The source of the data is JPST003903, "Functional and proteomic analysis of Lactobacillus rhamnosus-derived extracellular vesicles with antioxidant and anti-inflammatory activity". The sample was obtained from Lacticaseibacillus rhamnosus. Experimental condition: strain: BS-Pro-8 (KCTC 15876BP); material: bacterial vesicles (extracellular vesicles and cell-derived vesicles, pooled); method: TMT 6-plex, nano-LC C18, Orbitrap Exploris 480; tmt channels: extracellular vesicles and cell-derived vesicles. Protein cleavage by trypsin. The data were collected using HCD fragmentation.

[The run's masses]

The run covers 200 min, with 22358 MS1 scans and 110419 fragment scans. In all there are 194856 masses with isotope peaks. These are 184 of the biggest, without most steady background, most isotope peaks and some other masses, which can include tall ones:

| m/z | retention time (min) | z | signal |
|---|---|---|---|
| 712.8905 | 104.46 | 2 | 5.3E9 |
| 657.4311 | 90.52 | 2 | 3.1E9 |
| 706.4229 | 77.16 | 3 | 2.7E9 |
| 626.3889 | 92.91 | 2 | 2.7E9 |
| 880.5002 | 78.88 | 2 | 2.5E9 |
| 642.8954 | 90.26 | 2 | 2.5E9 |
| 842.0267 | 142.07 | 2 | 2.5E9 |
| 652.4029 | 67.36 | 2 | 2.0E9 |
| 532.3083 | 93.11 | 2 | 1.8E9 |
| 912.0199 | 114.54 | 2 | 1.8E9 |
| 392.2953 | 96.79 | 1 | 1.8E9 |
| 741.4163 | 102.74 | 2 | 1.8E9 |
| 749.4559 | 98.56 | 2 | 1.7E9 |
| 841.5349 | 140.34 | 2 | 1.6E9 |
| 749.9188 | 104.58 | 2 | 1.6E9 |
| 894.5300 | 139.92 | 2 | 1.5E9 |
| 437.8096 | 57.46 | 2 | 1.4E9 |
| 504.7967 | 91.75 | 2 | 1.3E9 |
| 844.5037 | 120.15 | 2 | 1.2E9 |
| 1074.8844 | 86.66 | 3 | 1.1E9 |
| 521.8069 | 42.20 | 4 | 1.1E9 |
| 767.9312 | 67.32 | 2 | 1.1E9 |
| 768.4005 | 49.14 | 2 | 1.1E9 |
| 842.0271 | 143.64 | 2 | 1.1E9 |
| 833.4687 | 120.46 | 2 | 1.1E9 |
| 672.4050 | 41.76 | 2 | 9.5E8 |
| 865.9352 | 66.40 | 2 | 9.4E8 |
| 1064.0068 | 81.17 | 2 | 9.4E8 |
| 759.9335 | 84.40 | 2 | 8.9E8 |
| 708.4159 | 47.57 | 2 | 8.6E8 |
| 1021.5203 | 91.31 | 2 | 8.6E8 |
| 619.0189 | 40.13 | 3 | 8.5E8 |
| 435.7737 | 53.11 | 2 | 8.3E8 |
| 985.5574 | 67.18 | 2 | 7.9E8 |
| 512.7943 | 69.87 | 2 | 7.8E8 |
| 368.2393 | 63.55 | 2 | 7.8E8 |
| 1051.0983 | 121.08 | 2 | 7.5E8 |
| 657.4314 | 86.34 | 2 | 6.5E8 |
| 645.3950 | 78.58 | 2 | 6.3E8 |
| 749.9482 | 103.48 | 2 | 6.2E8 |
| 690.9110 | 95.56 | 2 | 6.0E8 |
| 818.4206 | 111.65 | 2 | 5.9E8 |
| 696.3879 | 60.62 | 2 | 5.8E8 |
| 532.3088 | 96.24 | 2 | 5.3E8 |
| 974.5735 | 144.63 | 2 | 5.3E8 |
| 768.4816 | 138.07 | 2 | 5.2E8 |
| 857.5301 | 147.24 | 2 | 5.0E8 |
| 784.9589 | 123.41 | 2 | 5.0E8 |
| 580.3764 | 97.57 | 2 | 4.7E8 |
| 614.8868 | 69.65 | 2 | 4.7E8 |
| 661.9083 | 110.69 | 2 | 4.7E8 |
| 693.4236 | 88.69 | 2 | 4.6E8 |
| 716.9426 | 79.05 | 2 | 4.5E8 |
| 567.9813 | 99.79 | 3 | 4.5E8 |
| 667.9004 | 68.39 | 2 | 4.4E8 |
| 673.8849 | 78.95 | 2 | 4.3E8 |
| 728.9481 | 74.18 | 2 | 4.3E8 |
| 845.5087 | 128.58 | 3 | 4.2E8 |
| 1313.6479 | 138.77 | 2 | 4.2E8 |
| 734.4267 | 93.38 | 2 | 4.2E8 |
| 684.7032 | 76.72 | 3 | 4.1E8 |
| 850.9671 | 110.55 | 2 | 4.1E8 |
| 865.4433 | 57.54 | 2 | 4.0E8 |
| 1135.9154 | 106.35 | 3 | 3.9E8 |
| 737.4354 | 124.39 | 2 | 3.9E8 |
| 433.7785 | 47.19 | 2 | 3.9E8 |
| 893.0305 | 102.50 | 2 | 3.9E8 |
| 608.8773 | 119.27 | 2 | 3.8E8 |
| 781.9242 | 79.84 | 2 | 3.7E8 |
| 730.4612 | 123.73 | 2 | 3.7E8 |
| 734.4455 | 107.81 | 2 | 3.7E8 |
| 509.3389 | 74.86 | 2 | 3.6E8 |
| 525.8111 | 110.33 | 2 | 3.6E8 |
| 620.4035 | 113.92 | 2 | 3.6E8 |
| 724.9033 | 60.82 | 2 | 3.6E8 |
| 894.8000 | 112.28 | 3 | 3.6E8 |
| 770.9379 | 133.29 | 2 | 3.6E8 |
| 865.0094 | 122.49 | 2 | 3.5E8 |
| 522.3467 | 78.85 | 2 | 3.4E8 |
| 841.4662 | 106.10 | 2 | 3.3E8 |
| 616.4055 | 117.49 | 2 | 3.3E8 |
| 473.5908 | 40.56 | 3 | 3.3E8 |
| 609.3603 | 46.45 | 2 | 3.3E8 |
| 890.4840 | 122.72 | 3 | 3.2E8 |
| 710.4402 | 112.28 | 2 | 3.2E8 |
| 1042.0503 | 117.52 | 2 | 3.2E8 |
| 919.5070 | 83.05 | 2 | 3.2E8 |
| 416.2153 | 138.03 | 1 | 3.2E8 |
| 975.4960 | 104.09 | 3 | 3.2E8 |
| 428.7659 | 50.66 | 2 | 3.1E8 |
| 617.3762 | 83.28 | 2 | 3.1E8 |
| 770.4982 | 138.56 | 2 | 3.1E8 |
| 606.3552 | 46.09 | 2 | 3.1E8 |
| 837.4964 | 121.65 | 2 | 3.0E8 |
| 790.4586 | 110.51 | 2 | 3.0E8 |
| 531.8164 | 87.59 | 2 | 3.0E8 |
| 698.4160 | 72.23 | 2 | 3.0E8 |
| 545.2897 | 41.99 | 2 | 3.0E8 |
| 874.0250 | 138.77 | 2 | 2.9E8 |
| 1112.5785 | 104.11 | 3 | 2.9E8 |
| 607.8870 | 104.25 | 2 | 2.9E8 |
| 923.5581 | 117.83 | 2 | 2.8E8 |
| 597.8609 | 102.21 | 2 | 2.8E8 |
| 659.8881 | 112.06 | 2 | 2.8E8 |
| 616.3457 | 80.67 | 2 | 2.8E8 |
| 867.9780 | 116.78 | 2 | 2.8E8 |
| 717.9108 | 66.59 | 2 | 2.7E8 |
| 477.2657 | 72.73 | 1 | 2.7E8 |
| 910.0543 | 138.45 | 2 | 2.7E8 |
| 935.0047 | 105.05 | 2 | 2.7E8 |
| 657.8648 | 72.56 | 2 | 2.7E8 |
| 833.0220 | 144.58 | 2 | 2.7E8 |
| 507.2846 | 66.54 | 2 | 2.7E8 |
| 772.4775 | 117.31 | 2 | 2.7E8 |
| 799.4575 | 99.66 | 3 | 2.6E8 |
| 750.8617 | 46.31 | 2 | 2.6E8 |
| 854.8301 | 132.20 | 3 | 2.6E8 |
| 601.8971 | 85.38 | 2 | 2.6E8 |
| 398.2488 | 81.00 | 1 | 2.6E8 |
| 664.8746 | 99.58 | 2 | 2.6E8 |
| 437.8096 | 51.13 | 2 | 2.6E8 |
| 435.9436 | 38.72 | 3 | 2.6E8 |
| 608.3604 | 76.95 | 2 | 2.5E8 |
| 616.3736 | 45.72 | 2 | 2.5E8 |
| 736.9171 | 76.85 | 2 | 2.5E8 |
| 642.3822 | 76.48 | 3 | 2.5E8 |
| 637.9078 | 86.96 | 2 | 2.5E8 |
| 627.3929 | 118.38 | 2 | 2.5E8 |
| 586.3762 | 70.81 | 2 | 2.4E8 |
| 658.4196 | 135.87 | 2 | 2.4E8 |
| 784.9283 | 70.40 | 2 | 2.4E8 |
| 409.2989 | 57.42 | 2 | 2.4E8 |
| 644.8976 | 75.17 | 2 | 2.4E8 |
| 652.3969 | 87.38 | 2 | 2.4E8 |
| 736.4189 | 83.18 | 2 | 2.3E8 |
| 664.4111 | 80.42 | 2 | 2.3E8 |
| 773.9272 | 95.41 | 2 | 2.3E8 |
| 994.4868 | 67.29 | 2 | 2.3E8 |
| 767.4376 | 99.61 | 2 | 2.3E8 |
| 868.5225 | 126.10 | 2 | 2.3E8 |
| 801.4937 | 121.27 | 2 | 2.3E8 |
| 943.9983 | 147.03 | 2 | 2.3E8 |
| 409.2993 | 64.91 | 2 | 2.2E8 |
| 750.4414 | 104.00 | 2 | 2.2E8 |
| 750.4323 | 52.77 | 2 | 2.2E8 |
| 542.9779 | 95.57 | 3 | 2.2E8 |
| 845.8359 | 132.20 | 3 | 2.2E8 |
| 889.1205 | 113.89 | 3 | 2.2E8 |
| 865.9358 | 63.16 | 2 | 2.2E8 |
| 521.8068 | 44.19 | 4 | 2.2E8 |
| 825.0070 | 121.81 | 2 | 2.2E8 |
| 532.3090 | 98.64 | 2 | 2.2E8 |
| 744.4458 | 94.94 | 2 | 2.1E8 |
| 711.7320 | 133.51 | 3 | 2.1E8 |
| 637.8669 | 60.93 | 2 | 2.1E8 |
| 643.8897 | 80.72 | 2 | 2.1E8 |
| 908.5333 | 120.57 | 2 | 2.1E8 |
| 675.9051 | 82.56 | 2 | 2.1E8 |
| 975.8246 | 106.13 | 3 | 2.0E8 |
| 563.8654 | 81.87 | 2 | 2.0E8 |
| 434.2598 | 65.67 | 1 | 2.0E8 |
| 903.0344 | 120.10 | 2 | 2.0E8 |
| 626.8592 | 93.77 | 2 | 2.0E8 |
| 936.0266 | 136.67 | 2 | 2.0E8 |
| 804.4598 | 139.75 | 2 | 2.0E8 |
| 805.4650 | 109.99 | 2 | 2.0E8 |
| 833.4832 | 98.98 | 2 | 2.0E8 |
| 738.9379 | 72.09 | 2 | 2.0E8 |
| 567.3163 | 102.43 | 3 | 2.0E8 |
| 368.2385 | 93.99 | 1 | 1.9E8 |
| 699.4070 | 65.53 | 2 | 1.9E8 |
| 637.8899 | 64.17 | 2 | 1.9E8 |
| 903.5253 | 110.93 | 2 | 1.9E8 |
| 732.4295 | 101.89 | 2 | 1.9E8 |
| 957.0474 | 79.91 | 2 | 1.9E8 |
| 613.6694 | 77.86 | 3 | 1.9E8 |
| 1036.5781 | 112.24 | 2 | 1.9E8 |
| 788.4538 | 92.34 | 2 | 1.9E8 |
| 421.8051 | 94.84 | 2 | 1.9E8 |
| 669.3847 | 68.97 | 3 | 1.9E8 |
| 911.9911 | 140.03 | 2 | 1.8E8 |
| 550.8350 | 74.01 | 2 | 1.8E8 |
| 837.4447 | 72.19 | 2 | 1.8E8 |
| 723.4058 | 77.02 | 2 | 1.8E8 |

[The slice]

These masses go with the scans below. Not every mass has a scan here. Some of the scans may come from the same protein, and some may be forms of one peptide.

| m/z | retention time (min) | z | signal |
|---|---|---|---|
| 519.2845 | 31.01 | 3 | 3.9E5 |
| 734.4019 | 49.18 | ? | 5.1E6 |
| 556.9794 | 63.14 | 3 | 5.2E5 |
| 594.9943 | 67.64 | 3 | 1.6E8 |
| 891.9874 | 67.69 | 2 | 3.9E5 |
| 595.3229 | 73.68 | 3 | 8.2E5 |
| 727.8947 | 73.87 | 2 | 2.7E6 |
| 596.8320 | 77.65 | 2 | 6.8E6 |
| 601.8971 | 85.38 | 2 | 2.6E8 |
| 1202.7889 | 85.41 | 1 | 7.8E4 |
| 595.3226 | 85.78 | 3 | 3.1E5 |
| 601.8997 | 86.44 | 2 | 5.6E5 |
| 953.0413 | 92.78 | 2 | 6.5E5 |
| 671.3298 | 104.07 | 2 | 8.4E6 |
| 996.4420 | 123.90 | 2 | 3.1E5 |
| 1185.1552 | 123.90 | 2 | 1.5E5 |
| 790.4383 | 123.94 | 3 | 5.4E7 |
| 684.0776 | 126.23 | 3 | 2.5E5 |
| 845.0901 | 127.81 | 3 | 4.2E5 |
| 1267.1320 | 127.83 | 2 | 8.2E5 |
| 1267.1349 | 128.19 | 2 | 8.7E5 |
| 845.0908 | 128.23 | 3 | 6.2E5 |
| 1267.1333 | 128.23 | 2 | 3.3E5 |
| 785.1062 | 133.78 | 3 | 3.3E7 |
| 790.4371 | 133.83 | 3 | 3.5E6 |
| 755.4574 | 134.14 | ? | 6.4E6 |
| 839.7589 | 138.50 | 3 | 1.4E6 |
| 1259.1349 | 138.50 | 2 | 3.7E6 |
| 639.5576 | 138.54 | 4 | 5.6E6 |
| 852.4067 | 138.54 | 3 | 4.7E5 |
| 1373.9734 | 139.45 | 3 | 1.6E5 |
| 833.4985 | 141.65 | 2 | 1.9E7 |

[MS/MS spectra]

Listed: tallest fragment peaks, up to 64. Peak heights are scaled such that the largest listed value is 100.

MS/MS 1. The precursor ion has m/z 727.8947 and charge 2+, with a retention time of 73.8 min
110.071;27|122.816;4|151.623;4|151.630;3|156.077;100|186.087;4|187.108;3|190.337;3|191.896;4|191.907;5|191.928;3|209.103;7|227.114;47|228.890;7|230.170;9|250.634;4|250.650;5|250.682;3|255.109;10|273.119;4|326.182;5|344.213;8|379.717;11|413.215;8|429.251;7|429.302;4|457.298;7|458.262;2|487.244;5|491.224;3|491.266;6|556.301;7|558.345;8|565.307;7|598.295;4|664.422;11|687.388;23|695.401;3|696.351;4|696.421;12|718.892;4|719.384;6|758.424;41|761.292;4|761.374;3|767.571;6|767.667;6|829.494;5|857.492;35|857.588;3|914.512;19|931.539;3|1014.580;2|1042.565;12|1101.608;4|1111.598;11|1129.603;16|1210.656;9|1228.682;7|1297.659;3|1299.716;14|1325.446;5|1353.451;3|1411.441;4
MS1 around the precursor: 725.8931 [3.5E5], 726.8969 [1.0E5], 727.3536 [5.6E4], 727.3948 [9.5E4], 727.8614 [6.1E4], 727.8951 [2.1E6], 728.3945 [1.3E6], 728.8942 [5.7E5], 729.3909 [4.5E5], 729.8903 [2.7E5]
Peak identities: 156.077: y1; 227.114: y2; 326.182: y3; 413.215: y4; 598.295: y6; 344.213: b1; 457.298: b2; 558.345: b3; 687.388: b4; 758.424: b5; 857.492: b6; 914.512: b7; 1042.565: b8; 1129.603: b9; 1228.682: b10; 1299.716: b11; 209.103: y2-H2O; 1111.598: b9-H2O; 1210.656: b10-H2O; 429.302: a2; 829.494: a6; 1014.580: a8; 1101.608: a9; 718.892: p-H2O²⁺; 719.384: p-NH3²⁺; 186.087: internal-GQ; 187.108: internal-SV; 255.109: internal-GQS-H2O; 273.119: internal-GQS; 110.071: imm. H; 230.170: cleaved tag
ID: [+229.1629]-NITEAVGQSVAH
Match confidence: very strong, 99%
Next best: nothing close

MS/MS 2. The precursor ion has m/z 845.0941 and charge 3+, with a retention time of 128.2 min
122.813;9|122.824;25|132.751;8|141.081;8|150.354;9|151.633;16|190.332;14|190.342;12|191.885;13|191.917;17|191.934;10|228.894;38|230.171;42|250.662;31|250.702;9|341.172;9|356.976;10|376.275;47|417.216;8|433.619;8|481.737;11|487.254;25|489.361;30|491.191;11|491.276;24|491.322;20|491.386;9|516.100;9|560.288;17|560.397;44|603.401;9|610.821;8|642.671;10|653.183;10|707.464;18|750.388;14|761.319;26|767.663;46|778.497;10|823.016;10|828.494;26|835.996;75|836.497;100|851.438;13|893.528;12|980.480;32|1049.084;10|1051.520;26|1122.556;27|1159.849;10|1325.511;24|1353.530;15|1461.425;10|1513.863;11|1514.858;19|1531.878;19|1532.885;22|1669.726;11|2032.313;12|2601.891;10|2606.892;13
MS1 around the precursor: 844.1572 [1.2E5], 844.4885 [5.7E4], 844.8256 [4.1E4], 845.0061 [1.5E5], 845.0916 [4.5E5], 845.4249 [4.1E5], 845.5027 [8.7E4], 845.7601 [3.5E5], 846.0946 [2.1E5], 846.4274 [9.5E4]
Peak identities: 376.275: y1; 489.361: y2; 560.397: y3; 707.464: y4; 778.497: y5; 893.528: y6; 750.388: b4; 851.438: b5; 980.480: b6; 1051.520: b7; 1122.556: b8; 560.288: y8-NH3²⁺; 230.171: cleaved tag
ID: [+229.1629]-IDEYTEAAM[+15.9949]QDQDAFALK[+229.1629]
Match confidence: very strong, 99%
Next best: nothing close

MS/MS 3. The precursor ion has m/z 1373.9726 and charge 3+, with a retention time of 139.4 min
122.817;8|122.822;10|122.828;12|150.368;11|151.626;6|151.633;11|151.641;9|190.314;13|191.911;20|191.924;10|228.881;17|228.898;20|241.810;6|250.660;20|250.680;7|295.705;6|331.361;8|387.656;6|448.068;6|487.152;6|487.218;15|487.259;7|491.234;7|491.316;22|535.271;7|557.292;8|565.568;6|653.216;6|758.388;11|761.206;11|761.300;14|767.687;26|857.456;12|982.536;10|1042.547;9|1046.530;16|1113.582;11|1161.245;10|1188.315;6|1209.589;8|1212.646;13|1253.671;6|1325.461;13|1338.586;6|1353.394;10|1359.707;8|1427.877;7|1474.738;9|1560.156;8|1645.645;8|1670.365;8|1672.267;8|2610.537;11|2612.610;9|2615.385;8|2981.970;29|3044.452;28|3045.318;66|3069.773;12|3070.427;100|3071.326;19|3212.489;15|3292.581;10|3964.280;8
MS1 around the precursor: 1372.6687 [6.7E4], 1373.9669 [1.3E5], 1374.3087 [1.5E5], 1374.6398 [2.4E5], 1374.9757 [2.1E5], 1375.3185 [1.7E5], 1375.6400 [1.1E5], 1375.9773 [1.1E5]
Peak identities: 535.271: y5; 1046.530: y10; 1209.589: y11; 758.388: b5; 857.456: b6; 1042.547: b8; 1113.582: b9; 1212.646: b10; 1359.707: b11; 1474.738: b12; 982.536: y10-CH4SO
ID: [+229.1629]-AEVNDVANAVFDGTDATM[+15.9949]LSGESANGEYPVESVAAM[+15.9949]AR
Match confidence: strong, 90%
Next best: nothing close

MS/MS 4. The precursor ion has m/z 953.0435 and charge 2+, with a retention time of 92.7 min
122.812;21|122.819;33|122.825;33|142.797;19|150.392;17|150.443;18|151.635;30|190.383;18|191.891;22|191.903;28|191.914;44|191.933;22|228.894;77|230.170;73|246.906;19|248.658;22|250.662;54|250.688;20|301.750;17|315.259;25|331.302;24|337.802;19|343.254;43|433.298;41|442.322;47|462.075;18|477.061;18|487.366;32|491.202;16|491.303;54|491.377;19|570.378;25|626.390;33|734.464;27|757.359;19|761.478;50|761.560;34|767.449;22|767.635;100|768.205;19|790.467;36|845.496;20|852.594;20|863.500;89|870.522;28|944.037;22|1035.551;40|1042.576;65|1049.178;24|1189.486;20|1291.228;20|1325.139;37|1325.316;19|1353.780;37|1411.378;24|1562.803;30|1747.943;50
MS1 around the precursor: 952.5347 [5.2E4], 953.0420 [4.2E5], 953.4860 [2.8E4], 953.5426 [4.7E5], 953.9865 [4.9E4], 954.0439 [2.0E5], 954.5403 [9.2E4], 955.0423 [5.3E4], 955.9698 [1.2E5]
Peak identities: 433.298: y2; 734.464: y5; 863.500: y6; 1035.551: y8; 1562.803: y14; 343.254: b1; 442.322: b2; 570.378: b3; 870.522: b7; 1042.576: b9; 845.496: y6-H2O; 315.259: a1; 944.037: p-H2O²⁺; 230.170: cleaved tag
ID: [+229.1629]-LVQGSGVGDESTIGK[+229.1629]
Match confidence: very strong, 99%
Next best: nothing close

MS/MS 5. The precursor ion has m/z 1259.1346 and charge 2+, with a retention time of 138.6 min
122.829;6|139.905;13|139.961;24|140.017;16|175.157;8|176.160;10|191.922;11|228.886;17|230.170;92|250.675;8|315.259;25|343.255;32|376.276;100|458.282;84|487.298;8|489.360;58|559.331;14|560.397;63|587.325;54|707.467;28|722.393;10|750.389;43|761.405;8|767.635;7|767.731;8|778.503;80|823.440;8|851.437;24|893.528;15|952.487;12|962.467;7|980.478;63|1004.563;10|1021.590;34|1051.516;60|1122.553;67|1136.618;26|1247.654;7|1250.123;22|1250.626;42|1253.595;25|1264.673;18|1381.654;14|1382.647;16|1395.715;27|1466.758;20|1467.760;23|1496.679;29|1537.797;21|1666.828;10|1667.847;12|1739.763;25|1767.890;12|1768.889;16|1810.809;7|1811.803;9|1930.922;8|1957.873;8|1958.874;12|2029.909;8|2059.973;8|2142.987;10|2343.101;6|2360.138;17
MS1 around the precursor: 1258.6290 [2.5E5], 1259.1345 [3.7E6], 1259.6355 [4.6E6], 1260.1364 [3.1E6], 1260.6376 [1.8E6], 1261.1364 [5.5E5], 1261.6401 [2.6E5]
Compared with scan 2, the neutral mass is about 16.01 Da lighter. Recurring here: that scan's b7, b8, y1, y2, y3, y4, y5 and y6.
Peak identities: 376.276: y1; 489.360: y2; 560.397: y3; 707.467: y4; 778.503: y5; 893.528: y6; 1021.590: y7; 1136.618: y8; 1264.673: y9; 1395.715: y10; 1466.758: y11; 1537.797: y12; 1666.828: y13; 1767.890: y14; 2059.973: y16; 343.255: b1; 458.282: b2; 587.325: b3; 750.389: b4; 851.437: b5; 980.478: b6; 1051.516: b7; 1122.553: b8; 1253.595: b9; 1381.654: b10; 1496.679: b11; 1739.763: b13; 1810.809: b14; 1957.873: b15; 1004.563: y7-NH3; 1247.654: y9-NH3; 962.467: b6-H2O; 315.259: a1; 559.331: a3; 722.393: a4; 823.440: a5; 952.487: a6; 1250.123: p-H2O²⁺; 1250.626: p-NH3²⁺; 230.170: cleaved tag; 1382.647: b10 iso1; 1467.760: y11 iso1; 1768.889: y14 iso1; 1811.803: b14 iso1; 1958.874: b15 iso1
ID: [+229.1629]-IDEYTEAAMQDQDAFALK[+229.1629]
Match confidence: very strong, 99%
Next best: nothing close

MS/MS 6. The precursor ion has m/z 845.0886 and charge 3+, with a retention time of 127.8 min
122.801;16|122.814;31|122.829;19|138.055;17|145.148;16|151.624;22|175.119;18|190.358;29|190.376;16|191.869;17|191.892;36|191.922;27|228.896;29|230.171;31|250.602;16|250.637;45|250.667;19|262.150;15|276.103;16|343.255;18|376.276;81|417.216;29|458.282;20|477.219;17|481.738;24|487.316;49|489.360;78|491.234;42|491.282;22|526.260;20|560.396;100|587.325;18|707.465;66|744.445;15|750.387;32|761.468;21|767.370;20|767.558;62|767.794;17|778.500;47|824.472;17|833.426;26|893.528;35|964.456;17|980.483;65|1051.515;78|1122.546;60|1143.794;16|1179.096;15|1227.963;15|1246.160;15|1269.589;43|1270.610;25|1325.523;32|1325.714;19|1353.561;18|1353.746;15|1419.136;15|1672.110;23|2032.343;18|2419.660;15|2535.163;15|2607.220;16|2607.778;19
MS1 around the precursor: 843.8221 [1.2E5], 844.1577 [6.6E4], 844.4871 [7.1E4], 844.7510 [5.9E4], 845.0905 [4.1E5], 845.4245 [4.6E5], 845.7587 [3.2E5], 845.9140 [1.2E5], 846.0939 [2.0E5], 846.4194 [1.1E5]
Same precursor as scan 2 and at about the same time. The peaks in common include scan 2's b7, b8, y1, y2, y3, y4, y5 and y6.
Peak identities: 376.276: y1; 489.360: y2; 560.396: y3; 707.465: y4; 778.500: y5; 893.528: y6; 343.255: b1; 458.282: b2; 587.325: b3; 750.387: b4; 980.483: b6; 1051.515: b7; 1122.546: b8; 1269.589: b9; 833.426: b5-H2O; 276.103: internal-M[+15.9949]Q; 230.171: cleaved tag
ID: [+229.1629]-IDEYTEAAM[+15.9949]QDQDAFALK[+229.1629]
Match confidence: very strong, 99%
Next best: nothing close

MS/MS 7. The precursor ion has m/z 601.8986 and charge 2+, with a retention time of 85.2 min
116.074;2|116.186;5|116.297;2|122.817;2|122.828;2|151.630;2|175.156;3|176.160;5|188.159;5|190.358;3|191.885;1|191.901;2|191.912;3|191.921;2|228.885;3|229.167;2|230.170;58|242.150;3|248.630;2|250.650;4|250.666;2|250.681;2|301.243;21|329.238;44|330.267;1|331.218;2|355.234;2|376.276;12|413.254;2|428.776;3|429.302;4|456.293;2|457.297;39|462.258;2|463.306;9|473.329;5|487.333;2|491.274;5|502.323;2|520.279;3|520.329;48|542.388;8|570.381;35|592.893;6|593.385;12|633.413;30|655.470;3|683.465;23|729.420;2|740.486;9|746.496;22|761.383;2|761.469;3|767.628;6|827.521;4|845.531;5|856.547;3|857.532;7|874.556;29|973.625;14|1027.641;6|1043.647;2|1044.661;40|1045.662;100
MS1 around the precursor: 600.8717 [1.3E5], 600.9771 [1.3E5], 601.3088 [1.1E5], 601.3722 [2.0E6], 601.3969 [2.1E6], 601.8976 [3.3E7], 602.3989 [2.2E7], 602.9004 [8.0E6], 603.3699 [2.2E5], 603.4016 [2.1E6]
Peak identities: 376.276: y1; 463.306: y2; 520.329: y3; 633.413: y4; 746.496: y5; 874.556: y6; 329.238: b1; 457.297: b2; 570.381: b3; 683.465: b4; 740.486: b5; 827.521: b6; 502.323: y3-H2O; 856.547: y6-H2O; 857.532: y6-NH3; 428.776: y6-H2O²⁺; 301.243: a1; 429.302: a2; 542.388: a3; 655.470: a4; 592.893: p-H2O²⁺; 593.385: p-NH3²⁺; 242.150: internal-QL; 355.234: internal-QLI; 230.170: cleaved tag
ID: [+229.1629]-VQLIGSK[+229.1629]
Match confidence: very strong, 99%
Next best: nothing close

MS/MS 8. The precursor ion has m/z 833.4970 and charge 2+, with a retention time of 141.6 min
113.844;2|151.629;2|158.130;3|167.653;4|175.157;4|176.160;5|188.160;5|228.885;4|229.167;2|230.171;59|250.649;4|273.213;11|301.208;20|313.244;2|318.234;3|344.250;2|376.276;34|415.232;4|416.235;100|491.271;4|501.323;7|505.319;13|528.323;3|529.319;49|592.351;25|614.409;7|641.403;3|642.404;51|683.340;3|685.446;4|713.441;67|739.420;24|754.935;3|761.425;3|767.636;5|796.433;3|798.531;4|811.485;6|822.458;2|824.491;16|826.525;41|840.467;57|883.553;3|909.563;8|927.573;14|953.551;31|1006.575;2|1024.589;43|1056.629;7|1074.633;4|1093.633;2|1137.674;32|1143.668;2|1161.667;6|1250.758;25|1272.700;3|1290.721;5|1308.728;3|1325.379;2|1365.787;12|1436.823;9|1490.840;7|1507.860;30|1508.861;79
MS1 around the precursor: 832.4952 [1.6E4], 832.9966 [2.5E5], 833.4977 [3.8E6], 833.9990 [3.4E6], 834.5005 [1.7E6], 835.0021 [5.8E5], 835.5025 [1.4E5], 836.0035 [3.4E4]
Peak identities: 376.276: y1; 505.319: y2; 592.351: y3; 739.420: y4; 840.467: y5; 953.551: y6; 1024.589: y7; 1137.674: y8; 1250.758: y9; 1365.787: y10; 301.208: b1; 416.235: b2; 529.319: b3; 642.404: b4; 713.441: b5; 826.525: b6; 927.573: b7; 1074.633: b8; 1161.667: b9; 1290.721: b10; 822.458: y5-H2O; 1006.575: y7-H2O; 909.563: b7-H2O; 1056.629: b8-H2O; 1143.668: b9-H2O; 1272.700: b10-H2O; 273.213: a1; 501.323: a3; 614.409: a4; 685.446: a5; 798.531: a6; 824.491: p-H2O²⁺; 230.171: cleaved tag
ID: [+229.1629]-ADILAITFSEK[+229.1629]
Match confidence: very strong, 99%
Next best: nothing close

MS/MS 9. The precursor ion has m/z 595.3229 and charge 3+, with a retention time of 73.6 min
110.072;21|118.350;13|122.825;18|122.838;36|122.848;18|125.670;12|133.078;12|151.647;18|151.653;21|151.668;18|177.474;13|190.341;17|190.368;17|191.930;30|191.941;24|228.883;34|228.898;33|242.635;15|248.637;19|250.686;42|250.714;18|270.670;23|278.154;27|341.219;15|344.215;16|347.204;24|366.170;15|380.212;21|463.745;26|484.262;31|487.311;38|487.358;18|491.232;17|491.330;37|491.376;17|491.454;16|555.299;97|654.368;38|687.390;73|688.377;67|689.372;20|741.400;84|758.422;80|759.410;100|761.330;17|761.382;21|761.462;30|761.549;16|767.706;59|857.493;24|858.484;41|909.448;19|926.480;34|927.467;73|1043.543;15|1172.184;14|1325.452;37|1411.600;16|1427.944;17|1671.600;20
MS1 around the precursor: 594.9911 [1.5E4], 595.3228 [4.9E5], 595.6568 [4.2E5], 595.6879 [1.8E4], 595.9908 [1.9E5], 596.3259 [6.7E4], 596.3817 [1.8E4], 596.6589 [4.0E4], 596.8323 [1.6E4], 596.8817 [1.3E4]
Peak identities: 347.204: y3; 484.262: y4; 242.635: y4²⁺; 555.299: y5; 278.154: y5²⁺; 654.368: y6; 741.400: y7; 926.480: y9; 463.745: y9²⁺; 688.377: b4; 759.410: b5; 858.484: b6; 909.448: y9-NH3; 110.072: imm. H
ID: [+229.1629]-N[+0.9840]ITEAVGQSVAHTAR
Match confidence: very weak, 25%
Next best: [+229.1629]-NITEAVGQSVAHTAR selected as M+1 (very weak, 15%); [+229.1629]-NITEAVGQ[+0.9840]SVAHTAR (very weak, 10%)

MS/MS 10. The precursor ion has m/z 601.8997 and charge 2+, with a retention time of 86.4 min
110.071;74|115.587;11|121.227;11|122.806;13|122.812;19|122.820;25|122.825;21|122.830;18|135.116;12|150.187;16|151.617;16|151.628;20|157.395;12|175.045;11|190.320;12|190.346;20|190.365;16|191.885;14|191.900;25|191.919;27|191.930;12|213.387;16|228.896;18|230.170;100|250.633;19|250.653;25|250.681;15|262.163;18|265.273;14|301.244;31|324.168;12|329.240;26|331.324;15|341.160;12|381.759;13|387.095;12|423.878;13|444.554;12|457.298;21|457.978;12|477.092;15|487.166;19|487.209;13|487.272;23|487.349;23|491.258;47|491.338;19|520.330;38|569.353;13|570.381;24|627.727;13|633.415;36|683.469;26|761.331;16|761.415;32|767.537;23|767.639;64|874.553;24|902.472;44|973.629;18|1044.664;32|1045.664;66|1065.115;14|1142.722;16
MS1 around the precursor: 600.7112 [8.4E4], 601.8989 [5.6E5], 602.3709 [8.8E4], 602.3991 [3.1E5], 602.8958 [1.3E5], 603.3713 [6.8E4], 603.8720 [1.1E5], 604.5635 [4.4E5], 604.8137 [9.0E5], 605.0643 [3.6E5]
Same precursor as scan 7. The peaks in common include scan 7's b1, b2, b3, b4, y3, y4 and y6.
Peak identities: 520.330: y3; 633.415: y4; 874.553: y6; 329.240: b1; 457.298: b2; 570.381: b3; 683.469: b4; 301.244: a1; 230.170: cleaved tag
ID: [+229.1629]-VQLIGSK[+229.1629]
Match confidence: strong, 90%
Next best: nothing close

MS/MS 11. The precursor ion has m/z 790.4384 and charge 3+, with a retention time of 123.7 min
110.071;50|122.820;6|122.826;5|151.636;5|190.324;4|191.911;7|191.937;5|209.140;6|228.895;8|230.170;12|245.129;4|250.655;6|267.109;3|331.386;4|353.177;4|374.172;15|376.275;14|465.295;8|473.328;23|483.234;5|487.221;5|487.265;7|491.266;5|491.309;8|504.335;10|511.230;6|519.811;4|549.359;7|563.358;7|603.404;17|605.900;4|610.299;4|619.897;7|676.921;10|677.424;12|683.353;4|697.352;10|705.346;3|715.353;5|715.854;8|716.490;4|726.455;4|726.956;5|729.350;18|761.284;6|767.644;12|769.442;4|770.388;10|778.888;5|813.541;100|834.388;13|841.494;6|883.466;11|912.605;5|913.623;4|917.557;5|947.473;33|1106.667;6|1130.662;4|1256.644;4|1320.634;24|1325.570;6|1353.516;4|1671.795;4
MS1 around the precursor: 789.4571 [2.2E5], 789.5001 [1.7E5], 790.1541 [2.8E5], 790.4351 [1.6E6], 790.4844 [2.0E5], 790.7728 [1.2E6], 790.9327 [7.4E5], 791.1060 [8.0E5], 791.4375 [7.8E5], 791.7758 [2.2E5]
Peak identities: 376.275: y1; 504.335: y2; 603.404: y3; 716.490: y4; 813.541: y5; 912.605: y6; 705.346: b5; 834.388: b6; 947.473: b7; 1320.634: b10; 729.350: b11²⁺; 778.888: b12²⁺; 770.388: b6-CH4SO; 1256.644: b10-CH4SO; 245.129: internal-PF; 267.109: internal-EH; 374.172: internal-PFE; 511.230: internal-PFEH; 610.299: internal-PFEHV; 110.071: imm. H; 230.170: cleaved tag
ID: [+229.1629]-GDM[+15.9949]GVEIPFEHVPIVQK[+229.1629]
Match confidence: very strong, 99%
Next best: nothing close

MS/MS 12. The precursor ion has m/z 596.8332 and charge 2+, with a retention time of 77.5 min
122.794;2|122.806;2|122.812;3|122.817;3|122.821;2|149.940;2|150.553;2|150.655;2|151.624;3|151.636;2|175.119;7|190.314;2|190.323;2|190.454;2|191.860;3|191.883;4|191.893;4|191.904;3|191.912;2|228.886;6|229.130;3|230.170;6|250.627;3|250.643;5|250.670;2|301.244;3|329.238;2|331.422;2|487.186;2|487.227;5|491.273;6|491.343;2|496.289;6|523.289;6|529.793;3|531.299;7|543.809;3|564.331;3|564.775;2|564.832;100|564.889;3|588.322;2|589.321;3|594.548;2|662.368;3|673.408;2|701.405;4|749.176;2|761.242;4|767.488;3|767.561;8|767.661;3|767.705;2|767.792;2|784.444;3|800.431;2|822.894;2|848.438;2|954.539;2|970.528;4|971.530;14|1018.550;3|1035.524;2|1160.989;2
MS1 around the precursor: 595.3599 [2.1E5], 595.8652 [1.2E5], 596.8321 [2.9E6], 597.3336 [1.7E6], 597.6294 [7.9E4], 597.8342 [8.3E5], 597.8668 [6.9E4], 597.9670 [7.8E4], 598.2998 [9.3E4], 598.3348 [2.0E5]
Peak identities: 175.119: y1; 662.368: y6; 329.238: b1; 531.299: b3; 588.322: b4; 701.405: b5; 848.438: b6; 1018.550: b8; 229.130: y2-NH3; 800.431: y8-CH4SO; 784.444: b6-CH4SO; 301.244: a1; 673.408: a5; 564.832: p-CH4SO²⁺; 230.170: cleaved tag
ID: [+229.1629]-VSDGLM[+15.9949]VAR
Match confidence: strong, 90%
Next best: nothing close

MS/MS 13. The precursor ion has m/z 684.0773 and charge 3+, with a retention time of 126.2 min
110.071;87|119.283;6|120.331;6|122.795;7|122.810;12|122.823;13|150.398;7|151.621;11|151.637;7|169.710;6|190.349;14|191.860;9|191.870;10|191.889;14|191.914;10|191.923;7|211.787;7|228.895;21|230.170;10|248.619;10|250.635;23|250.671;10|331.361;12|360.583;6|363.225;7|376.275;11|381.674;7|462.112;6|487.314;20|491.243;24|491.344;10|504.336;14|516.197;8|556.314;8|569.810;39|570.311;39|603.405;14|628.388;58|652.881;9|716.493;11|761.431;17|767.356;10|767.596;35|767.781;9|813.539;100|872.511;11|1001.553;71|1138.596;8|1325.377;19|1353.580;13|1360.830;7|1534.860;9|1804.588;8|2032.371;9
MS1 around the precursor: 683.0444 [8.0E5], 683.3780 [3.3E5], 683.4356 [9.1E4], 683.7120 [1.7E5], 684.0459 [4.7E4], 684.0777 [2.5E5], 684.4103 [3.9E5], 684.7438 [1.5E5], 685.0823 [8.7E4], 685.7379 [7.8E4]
Compared with scan 11, the neutral mass is about 319.08 Da lighter. Recurring here: that scan's y1, y2, y3, y4 and y5. Moved by the same mass, divided by the ion's charge: that scan's b7 to 628.388 (b4 here), b10 to 1001.553 (b7 here), b11²⁺ to 569.810 (b8²⁺ here).
Peak identities: 376.275: y1; 504.336: y2; 603.405: y3; 716.493: y4; 813.539: y5; 628.388: b4; 872.511: b6; 1001.553: b7; 569.810: b8²⁺; 487.314: a3; 110.071: imm. H; 230.170: cleaved tag; 570.311: b8²⁺ iso1
ID: [+229.1629]-GVEIPFEHVPIVQK[+229.1629]
Match confidence: very strong, 99%
Next best: nothing close

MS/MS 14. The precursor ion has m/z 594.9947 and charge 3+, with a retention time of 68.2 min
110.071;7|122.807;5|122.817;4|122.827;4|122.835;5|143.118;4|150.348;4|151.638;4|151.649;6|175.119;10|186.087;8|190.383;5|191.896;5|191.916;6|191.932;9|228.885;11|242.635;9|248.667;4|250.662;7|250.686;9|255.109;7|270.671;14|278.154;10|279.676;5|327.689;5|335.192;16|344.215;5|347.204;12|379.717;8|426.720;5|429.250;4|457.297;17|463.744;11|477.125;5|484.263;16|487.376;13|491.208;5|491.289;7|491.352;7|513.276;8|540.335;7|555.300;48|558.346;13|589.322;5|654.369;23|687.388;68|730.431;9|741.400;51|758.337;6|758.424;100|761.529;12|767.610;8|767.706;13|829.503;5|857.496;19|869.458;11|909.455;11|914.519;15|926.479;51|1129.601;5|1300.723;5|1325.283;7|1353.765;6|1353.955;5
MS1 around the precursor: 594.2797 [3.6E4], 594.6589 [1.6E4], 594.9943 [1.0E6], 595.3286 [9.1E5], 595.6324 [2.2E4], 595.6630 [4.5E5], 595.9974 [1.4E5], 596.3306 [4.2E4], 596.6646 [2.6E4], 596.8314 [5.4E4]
Against scan 1, this peptide measures about 328.19 Da heavier. Shared peaks include scan 1's b1, b2, b3, b4, b5, b6, b7 and b9. Moved by the same mass: that scan's y1 to 484.263 (y4 here), y2 to 555.300 (y5 here), y3 to 654.369 (y6 here), y4 to 741.400 (y7 here), y6 to 926.479 (y9 here).
Peak identities: 175.119: y1; 347.204: y3; 484.263: y4; 242.635: y4²⁺; 555.300: y5; 278.154: y5²⁺; 654.369: y6; 327.689: y6²⁺; 741.400: y7; 869.458: y8; 926.479: y9; 463.744: y9²⁺; 513.276: y10²⁺; 344.215: b1; 457.297: b2; 558.346: b3; 687.388: b4; 758.424: b5; 857.496: b6; 914.519: b7; 1129.601: b9; 426.720: y8-NH3²⁺; 909.455: y9-NH3; 540.335: b3-H2O; 730.431: a5; 829.503: a6; 589.322: p-NH3³⁺; 186.087: internal-GQ; 110.071: imm. H
ID: [+229.1629]-NITEAVGQSVAHTAR
Match confidence: very strong, 99%
Next best: nothing close

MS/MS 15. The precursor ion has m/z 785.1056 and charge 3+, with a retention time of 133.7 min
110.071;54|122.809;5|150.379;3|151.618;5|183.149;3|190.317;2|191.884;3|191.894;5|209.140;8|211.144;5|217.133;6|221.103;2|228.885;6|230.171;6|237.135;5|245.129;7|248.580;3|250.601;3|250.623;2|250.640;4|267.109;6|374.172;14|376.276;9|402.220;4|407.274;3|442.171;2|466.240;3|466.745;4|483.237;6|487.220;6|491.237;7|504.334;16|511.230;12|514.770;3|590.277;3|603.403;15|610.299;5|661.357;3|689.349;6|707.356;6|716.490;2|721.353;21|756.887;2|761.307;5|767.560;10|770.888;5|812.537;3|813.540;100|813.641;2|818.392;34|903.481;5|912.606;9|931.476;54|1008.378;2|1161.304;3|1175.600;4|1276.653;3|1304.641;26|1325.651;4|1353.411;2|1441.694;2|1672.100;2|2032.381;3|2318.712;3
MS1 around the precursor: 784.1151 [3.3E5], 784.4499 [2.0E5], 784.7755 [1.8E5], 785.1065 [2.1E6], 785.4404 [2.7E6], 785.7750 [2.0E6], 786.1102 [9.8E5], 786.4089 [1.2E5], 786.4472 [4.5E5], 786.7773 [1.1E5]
Against scan 11, the neutral mass is about 16.00 Da lighter. Recurring here: that scan's y1, y2, y3, y4, y5 and y6. Shifted by that mass, divided by the ion's charge: scan 11's b5 to 689.349, b6 to 818.392, b7 to 931.476, b10 to 1304.641, b11²⁺ to 721.353.
Peak identities: 376.276: y1; 504.334: y2; 603.403: y3; 716.490: y4; 813.540: y5; 407.274: y5²⁺; 912.606: y6; 402.220: b2; 590.277: b4; 689.349: b5; 818.392: b6; 931.476: b7; 1175.600: b9; 1304.641: b10; 1441.694: b11; 721.353: b11²⁺; 770.888: b12²⁺; 661.357: a5; 903.481: a7; 1276.653: a10; 183.149: internal-IP-CO; 209.140: internal-HV-CO; 211.144: internal-IP; 217.133: internal-PF-CO; 237.135: internal-HV; 245.129: internal-PF; 267.109: internal-EH; 374.172: internal-PFE; 511.230: internal-PFEH; 610.299: internal-PFEHV; 707.356: internal-PFEHVP; 110.071: imm. H; 230.171: cleaved tag
ID: [+229.1629]-GDMGVEIPFEHVPIVQK[+229.1629]
Match confidence: very strong, 99%
Next best: nothing close

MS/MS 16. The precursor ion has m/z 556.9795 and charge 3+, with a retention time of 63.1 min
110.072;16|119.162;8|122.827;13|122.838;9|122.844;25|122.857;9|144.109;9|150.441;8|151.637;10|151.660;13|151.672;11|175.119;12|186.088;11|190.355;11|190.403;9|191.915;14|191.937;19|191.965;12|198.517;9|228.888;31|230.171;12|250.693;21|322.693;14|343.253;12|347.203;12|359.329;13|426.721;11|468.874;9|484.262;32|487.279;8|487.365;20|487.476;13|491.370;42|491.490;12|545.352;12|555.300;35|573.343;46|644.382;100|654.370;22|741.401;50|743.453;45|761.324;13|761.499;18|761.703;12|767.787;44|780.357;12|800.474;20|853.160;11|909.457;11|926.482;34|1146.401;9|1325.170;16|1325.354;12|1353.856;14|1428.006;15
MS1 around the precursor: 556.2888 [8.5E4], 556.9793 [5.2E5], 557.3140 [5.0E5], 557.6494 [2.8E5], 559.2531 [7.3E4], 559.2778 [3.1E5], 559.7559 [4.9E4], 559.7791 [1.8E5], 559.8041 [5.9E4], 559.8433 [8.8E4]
Against scan 14, this peptide measures about 114.05 Da lighter. Shared peaks include scan 14's y1, y3, y4, y5, y6, y7 and y9. Moved by the same mass: scan 14's b2 to 343.253 (b1 here), b4 to 573.343 (b3 here), b5 to 644.382 (b4 here), b6 to 743.453 (b5 here), b7 to 800.474 (b6 here).
Peak identities: 175.119: y1; 347.203: y3; 484.262: y4; 555.300: y5; 654.370: y6; 741.401: y7; 926.482: y9; 343.253: b1; 573.343: b3; 644.382: b4; 743.453: b5; 800.474: b6; 426.721: y8-NH3²⁺; 909.457: y9-NH3; 545.352: a3; 186.088: internal-GQ; 110.072: imm. H; 230.171: cleaved tag
ID: [+229.1629]-ITEAVGQSVAHTAR
Match confidence: very strong, 99%
Next best: nothing close

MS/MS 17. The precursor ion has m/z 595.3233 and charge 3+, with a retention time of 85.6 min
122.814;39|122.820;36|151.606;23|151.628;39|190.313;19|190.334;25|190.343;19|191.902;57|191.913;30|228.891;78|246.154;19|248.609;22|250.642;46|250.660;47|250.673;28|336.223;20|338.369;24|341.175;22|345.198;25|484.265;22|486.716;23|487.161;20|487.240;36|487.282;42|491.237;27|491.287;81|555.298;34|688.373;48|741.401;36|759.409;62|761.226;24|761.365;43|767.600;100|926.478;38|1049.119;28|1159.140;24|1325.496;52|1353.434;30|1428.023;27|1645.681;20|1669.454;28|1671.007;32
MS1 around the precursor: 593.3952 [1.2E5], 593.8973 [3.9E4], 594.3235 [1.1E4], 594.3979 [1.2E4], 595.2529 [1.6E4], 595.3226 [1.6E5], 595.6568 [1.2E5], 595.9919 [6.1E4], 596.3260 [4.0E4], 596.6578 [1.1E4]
Compared with scan 14, this peptide measures about 0.99 Da heavier. Recurring here: that scan's y4, y5, y7 and y9. Shifted by that mass: scan 14's b1 to 345.198, b4 to 688.373, b5 to 759.409.
Peak identities: 246.154: y2; 484.265: y4; 555.298: y5; 741.401: y7; 926.478: y9; 345.198: b1; 688.373: b4; 759.409: b5
ID: [+229.1629]-N[+0.9840]ITEAVGQSVAHTAR
Match confidence: very strong, 99%
Next best: nothing close

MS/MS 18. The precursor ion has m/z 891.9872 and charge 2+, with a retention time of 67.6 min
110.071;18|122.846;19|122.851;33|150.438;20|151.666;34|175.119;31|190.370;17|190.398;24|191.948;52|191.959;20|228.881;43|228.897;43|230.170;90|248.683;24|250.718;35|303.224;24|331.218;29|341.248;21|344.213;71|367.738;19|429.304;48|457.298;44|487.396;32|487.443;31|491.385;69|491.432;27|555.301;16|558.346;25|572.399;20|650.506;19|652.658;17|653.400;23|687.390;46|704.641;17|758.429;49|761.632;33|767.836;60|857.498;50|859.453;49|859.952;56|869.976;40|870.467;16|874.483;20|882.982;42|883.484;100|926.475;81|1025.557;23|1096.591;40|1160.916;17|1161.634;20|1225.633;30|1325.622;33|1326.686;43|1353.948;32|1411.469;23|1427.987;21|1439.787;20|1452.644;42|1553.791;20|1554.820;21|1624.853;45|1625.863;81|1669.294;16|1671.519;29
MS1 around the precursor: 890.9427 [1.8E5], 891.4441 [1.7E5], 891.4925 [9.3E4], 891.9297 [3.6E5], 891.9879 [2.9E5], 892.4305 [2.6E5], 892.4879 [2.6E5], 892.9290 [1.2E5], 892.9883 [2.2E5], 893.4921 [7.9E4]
The same neutral mass as scan 14, at another charge. The peaks in common include that scan's b2, b3, b4, b5, b6, y1, y5 and y9.
Peak identities: 175.119: y1; 555.301: y5; 926.475: y9; 1025.557: y10; 1096.591: y11; 1225.633: y12; 1326.686: y13; 344.213: b1; 457.298: b2; 558.346: b3; 687.390: b4; 758.429: b5; 857.498: b6; 429.304: a2; 882.982: p-H2O²⁺; 883.484: p-NH3²⁺; 110.071: imm. H; 230.170: cleaved tag
ID: [+229.1629]-NITEAVGQSVAHTAR
Match confidence: very strong, 99%
Next best: nothing close

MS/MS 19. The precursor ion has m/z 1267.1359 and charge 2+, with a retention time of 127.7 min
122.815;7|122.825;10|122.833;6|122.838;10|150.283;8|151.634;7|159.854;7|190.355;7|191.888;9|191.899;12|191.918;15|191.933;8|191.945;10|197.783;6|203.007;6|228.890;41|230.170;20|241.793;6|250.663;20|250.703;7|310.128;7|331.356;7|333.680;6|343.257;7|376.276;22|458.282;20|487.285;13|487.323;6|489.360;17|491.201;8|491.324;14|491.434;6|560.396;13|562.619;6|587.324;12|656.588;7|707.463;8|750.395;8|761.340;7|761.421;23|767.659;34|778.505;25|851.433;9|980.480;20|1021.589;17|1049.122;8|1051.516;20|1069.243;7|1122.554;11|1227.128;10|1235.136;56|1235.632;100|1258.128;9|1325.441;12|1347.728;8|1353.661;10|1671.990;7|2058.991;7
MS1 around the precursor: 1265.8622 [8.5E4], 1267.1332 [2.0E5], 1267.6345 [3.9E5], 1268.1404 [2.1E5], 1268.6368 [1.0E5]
Same neutral mass as scan 2, in a different charge state and at about the same time. Recurring here: that scan's b6, b7, b8, y1, y2, y3, y4 and y5.
Peak identities: 376.276: y1; 489.360: y2; 560.396: y3; 707.463: y4; 778.505: y5; 1021.589: y7; 343.257: b1; 458.282: b2; 587.324: b3; 750.395: b4; 851.433: b5; 980.480: b6; 1051.516: b7; 1122.554: b8; 1235.136: p-CH4SO²⁺; 1258.128: p-H2O²⁺; 230.170: cleaved tag; 1235.632: p-CH4SO²⁺ iso1
ID: [+229.1629]-IDEYTEAAM[+15.9949]QDQDAFALK[+229.1629]
Match confidence: very strong, 99%
Next best: nothing close

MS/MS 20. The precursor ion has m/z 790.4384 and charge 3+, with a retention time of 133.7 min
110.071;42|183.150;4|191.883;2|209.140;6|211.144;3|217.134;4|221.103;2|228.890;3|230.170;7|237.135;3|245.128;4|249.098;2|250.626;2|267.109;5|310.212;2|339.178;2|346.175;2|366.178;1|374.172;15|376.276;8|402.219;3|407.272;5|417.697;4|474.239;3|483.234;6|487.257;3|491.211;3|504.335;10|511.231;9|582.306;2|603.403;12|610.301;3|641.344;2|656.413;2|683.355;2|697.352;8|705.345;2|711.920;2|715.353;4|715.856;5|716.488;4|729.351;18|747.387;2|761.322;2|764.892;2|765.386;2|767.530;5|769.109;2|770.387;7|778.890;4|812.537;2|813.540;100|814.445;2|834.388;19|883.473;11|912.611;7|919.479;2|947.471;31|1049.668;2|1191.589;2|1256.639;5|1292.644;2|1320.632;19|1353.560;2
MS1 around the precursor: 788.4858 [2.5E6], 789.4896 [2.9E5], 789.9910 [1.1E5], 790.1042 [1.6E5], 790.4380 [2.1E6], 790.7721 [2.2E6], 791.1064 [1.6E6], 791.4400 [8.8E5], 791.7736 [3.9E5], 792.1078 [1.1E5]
The same precursor as scan 11, but 10 min later. The peaks in common include scan 11's b11²⁺, b12²⁺, y1, y2, y3, y4, y5 and y6.
Peak identities: 376.276: y1; 504.335: y2; 603.403: y3; 716.488: y4; 813.540: y5; 407.272: y5²⁺; 912.611: y6; 1049.668: y7; 711.920: y10²⁺; 402.219: b2; 705.345: b5; 834.388: b6; 947.471: b7; 1191.589: b9; 1320.632: b10; 729.351: b11²⁺; 778.890: b12²⁺; 641.344: b5-CH4SO; 770.387: b6-CH4SO; 883.473: b7-CH4SO; 1256.639: b10-CH4SO; 919.479: a7; 1292.644: a10; 769.109: p-CH4SO³⁺; 183.150: internal-IP-CO; 209.140: internal-HV-CO; 211.144: internal-IP; 217.134: internal-PF-CO; 237.135: internal-HV; 245.128: internal-PF; 249.098: internal-EH-H2O; 267.109: internal-EH; 310.212: internal-VPI; 366.178: internal-EHV; 374.172: internal-PFE; 487.257: internal-EIPF; 511.231: internal-PFEH; 610.301: internal-PFEHV; 110.071: imm. H; 230.170: cleaved tag
ID: [+229.1629]-GDM[+15.9949]GVEIPFEHVPIVQK[+229.1629]
Match confidence: very strong, 99%
Next best: nothing close

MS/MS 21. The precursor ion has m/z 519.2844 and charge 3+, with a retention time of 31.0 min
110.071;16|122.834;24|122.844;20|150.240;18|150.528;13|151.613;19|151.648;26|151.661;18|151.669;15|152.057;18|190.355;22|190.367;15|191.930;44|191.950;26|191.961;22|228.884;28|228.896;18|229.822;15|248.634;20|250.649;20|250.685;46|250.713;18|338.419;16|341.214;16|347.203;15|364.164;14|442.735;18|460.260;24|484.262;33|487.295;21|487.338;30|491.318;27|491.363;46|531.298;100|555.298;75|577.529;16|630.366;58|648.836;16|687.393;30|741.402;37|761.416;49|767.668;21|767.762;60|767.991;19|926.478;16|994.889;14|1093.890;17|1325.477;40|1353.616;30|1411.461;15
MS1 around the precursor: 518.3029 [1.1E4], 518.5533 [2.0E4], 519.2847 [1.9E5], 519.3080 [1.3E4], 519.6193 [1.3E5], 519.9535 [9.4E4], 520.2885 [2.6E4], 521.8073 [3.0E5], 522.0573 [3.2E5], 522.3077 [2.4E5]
Relative to scan 16, this peptide measures about 113.09 Da lighter. The peaks in common include that scan's y3, y4, y5, y7 and y9. Moved by the same mass: scan 16's b3 to 460.260 (b2 here), b4 to 531.298 (b3 here), b5 to 630.366 (b4 here), b6 to 687.393 (b5 here).
Peak identities: 347.203: y3; 484.262: y4; 555.298: y5; 741.402: y7; 926.478: y9; 460.260: b2; 531.298: b3; 630.366: b4; 687.393: b5; 110.071: imm. H
ID: [+229.1629]-TEAVGQSVAHTAR
Match confidence: very strong, 99%
Next best: nothing close

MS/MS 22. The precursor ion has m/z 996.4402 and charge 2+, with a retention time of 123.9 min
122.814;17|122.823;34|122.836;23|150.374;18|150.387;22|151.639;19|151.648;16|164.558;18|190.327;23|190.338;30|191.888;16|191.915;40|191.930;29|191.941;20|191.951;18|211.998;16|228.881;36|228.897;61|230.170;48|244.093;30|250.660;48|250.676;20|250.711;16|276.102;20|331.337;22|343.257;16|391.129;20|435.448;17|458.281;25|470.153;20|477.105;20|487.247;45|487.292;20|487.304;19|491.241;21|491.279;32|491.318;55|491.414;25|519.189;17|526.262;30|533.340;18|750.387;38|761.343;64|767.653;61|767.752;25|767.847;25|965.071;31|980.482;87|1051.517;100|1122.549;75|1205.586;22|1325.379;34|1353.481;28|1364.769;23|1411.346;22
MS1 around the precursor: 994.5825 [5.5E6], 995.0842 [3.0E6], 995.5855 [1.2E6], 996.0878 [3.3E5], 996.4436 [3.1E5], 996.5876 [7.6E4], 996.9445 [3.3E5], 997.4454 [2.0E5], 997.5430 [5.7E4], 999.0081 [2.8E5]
Compared with scan 6, this peptide measures about 541.38 Da lighter. Shared peaks include scan 6's b1, b2, b4, b6, b7 and b8.
Peak identities: 343.257: b1; 458.281: b2; 750.387: b4; 980.482: b6; 1051.517: b7; 1122.549: b8; 1205.586: b9-CH4SO; 391.129: internal-M[+15.9949]QD; 519.189: internal-M[+15.9949]QDQ; 230.170: cleaved tag
ID: [+229.1629]-IDEYTEAAM[+15.9949]QDQDAF
Match confidence: moderate, 65%
Next best: nothing close

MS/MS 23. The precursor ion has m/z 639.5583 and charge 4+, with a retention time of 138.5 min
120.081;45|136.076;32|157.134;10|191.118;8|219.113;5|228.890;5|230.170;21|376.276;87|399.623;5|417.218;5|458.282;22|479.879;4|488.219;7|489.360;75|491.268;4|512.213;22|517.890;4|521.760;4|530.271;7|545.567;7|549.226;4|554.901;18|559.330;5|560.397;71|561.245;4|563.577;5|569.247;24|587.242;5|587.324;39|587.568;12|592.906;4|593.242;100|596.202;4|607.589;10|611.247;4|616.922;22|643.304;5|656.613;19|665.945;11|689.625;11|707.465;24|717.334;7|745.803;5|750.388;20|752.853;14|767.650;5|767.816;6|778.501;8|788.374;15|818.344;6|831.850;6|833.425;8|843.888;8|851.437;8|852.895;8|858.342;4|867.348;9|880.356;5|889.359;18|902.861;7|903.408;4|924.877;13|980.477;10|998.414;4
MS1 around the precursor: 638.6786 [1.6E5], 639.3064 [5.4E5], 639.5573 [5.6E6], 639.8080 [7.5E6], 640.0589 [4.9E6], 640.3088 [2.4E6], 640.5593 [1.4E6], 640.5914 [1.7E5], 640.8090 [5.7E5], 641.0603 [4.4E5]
Compared with scan 5, this peptide measures about 37.95 Da heavier. Shared peaks include that scan's b4, b5, b6, y1, y2, y3, y4 and y5.
Peak identities: 376.276: y1; 489.360: y2; 560.397: y3; 707.465: y4; 778.501: y5; 717.334: y10²⁺; 752.853: y11²⁺; 788.374: y12²⁺; 852.895: y13²⁺; 458.282: b2; 587.324: b3; 750.388: b4; 851.437: b5; 980.477: b6; 643.304: y9-NH3²⁺; 843.888: y13-H2O²⁺; 833.425: b5-H2O; 559.330: a3; 191.118: internal-AF-CO; 219.113: internal-AF; 120.081: imm. F; 136.076: imm. Y; 230.170: cleaved tag
ID: [+229.1629]-IDEYTEAAMQDQDAFALK[+229.1629] and a calcium ion in place of two protons (+37.947 Da), position not fixed by the fragments
Match confidence: strong, 90%
Next best: nothing close

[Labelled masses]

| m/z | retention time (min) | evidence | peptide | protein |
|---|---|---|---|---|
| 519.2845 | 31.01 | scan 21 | [+229.1629]-TEAVGQSVAHTAR | pyk |
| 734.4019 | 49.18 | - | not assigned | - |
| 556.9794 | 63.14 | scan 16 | [+229.1629]-ITEAVGQSVAHTAR | pyk |
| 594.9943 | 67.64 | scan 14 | [+229.1629]-NITEAVGQSVAHTAR | pyk |
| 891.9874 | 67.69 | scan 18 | [+229.1629]-NITEAVGQSVAHTAR | pyk |
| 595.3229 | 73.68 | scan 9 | [+229.1629]-N[+0.9840]ITEAVGQSVAHTAR (only a guess) | pyk, if the peptide is right |
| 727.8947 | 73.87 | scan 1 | [+229.1629]-NITEAVGQSVAH | pyk |
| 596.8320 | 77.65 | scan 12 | [+229.1629]-VSDGLM[+15.9949]VAR | pyk |
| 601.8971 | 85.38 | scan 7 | [+229.1629]-VQLIGSK[+229.1629] | pyk |
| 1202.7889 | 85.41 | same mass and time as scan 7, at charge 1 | [+229.1629]-VQLIGSK[+229.1629] | pyk |
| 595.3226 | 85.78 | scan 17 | [+229.1629]-N[+0.9840]ITEAVGQSVAHTAR | pyk |
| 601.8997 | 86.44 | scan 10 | [+229.1629]-VQLIGSK[+229.1629] | pyk |
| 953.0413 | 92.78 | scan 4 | [+229.1629]-LVQGSGVGDESTIGK[+229.1629] | pyk |
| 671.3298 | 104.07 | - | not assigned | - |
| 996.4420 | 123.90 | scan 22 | [+229.1629]-IDEYTEAAM[+15.9949]QDQDAF (uncertain) | pyk, if the peptide is right |
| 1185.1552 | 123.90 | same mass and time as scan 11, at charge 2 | [+229.1629]-GDM[+15.9949]GVEIPFEHVPIVQK[+229.1629] | pyk |
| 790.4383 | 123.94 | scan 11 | [+229.1629]-GDM[+15.9949]GVEIPFEHVPIVQK[+229.1629] | pyk |
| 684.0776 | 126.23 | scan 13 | [+229.1629]-GVEIPFEHVPIVQK[+229.1629] | pyk |
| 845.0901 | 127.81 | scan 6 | [+229.1629]-IDEYTEAAM[+15.9949]QDQDAFALK[+229.1629] | pyk |
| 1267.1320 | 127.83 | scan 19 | [+229.1629]-IDEYTEAAM[+15.9949]QDQDAFALK[+229.1629] | pyk |
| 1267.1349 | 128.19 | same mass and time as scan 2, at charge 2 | [+229.1629]-IDEYTEAAM[+15.9949]QDQDAFALK[+229.1629] | pyk |
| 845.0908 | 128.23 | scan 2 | [+229.1629]-IDEYTEAAM[+15.9949]QDQDAFALK[+229.1629] | pyk |
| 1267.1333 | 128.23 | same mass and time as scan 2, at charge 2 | [+229.1629]-IDEYTEAAM[+15.9949]QDQDAFALK[+229.1629] | pyk |
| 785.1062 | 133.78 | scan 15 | [+229.1629]-GDMGVEIPFEHVPIVQK[+229.1629] | pyk |
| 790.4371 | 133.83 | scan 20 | [+229.1629]-GDM[+15.9949]GVEIPFEHVPIVQK[+229.1629] | pyk |
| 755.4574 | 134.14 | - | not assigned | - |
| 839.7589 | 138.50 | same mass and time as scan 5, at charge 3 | [+229.1629]-IDEYTEAAMQDQDAFALK[+229.1629] | pyk |
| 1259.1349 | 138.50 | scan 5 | [+229.1629]-IDEYTEAAMQDQDAFALK[+229.1629] | pyk |
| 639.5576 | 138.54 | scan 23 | [+229.1629]-IDEYTEAAMQDQDAFALK[+229.1629] with a calcium ion in place of two protons (+37.947 Da); the site is not settled | pyk |
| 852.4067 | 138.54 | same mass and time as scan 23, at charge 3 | [+229.1629]-IDEYTEAAMQDQDAFALK[+229.1629] plus a calcium ion in place of two protons (+37.947 Da), site not determined | pyk |
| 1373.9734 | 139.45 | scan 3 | [+229.1629]-AEVNDVANAVFDGTDATM[+15.9949]LSGESANGEYPVESVAAM[+15.9949]AR | pyk |
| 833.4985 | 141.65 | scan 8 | [+229.1629]-ADILAITFSEK[+229.1629] | pyk |

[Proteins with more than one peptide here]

- Scans 1, 2, 3, 4, 5, 6, 7, 8, 10, 11, 12, 13, 14, 15, 16, 17, 18, 19, 20, 21 and 23: 12 peptides of Pyruvate kinase (pyk, A0A7Y7UHL5). These scans cover residues 239-264, 296-351, 357-371, 398-408 and 472-493 of its 588 residues. Scans 9 and 22 may belong here too.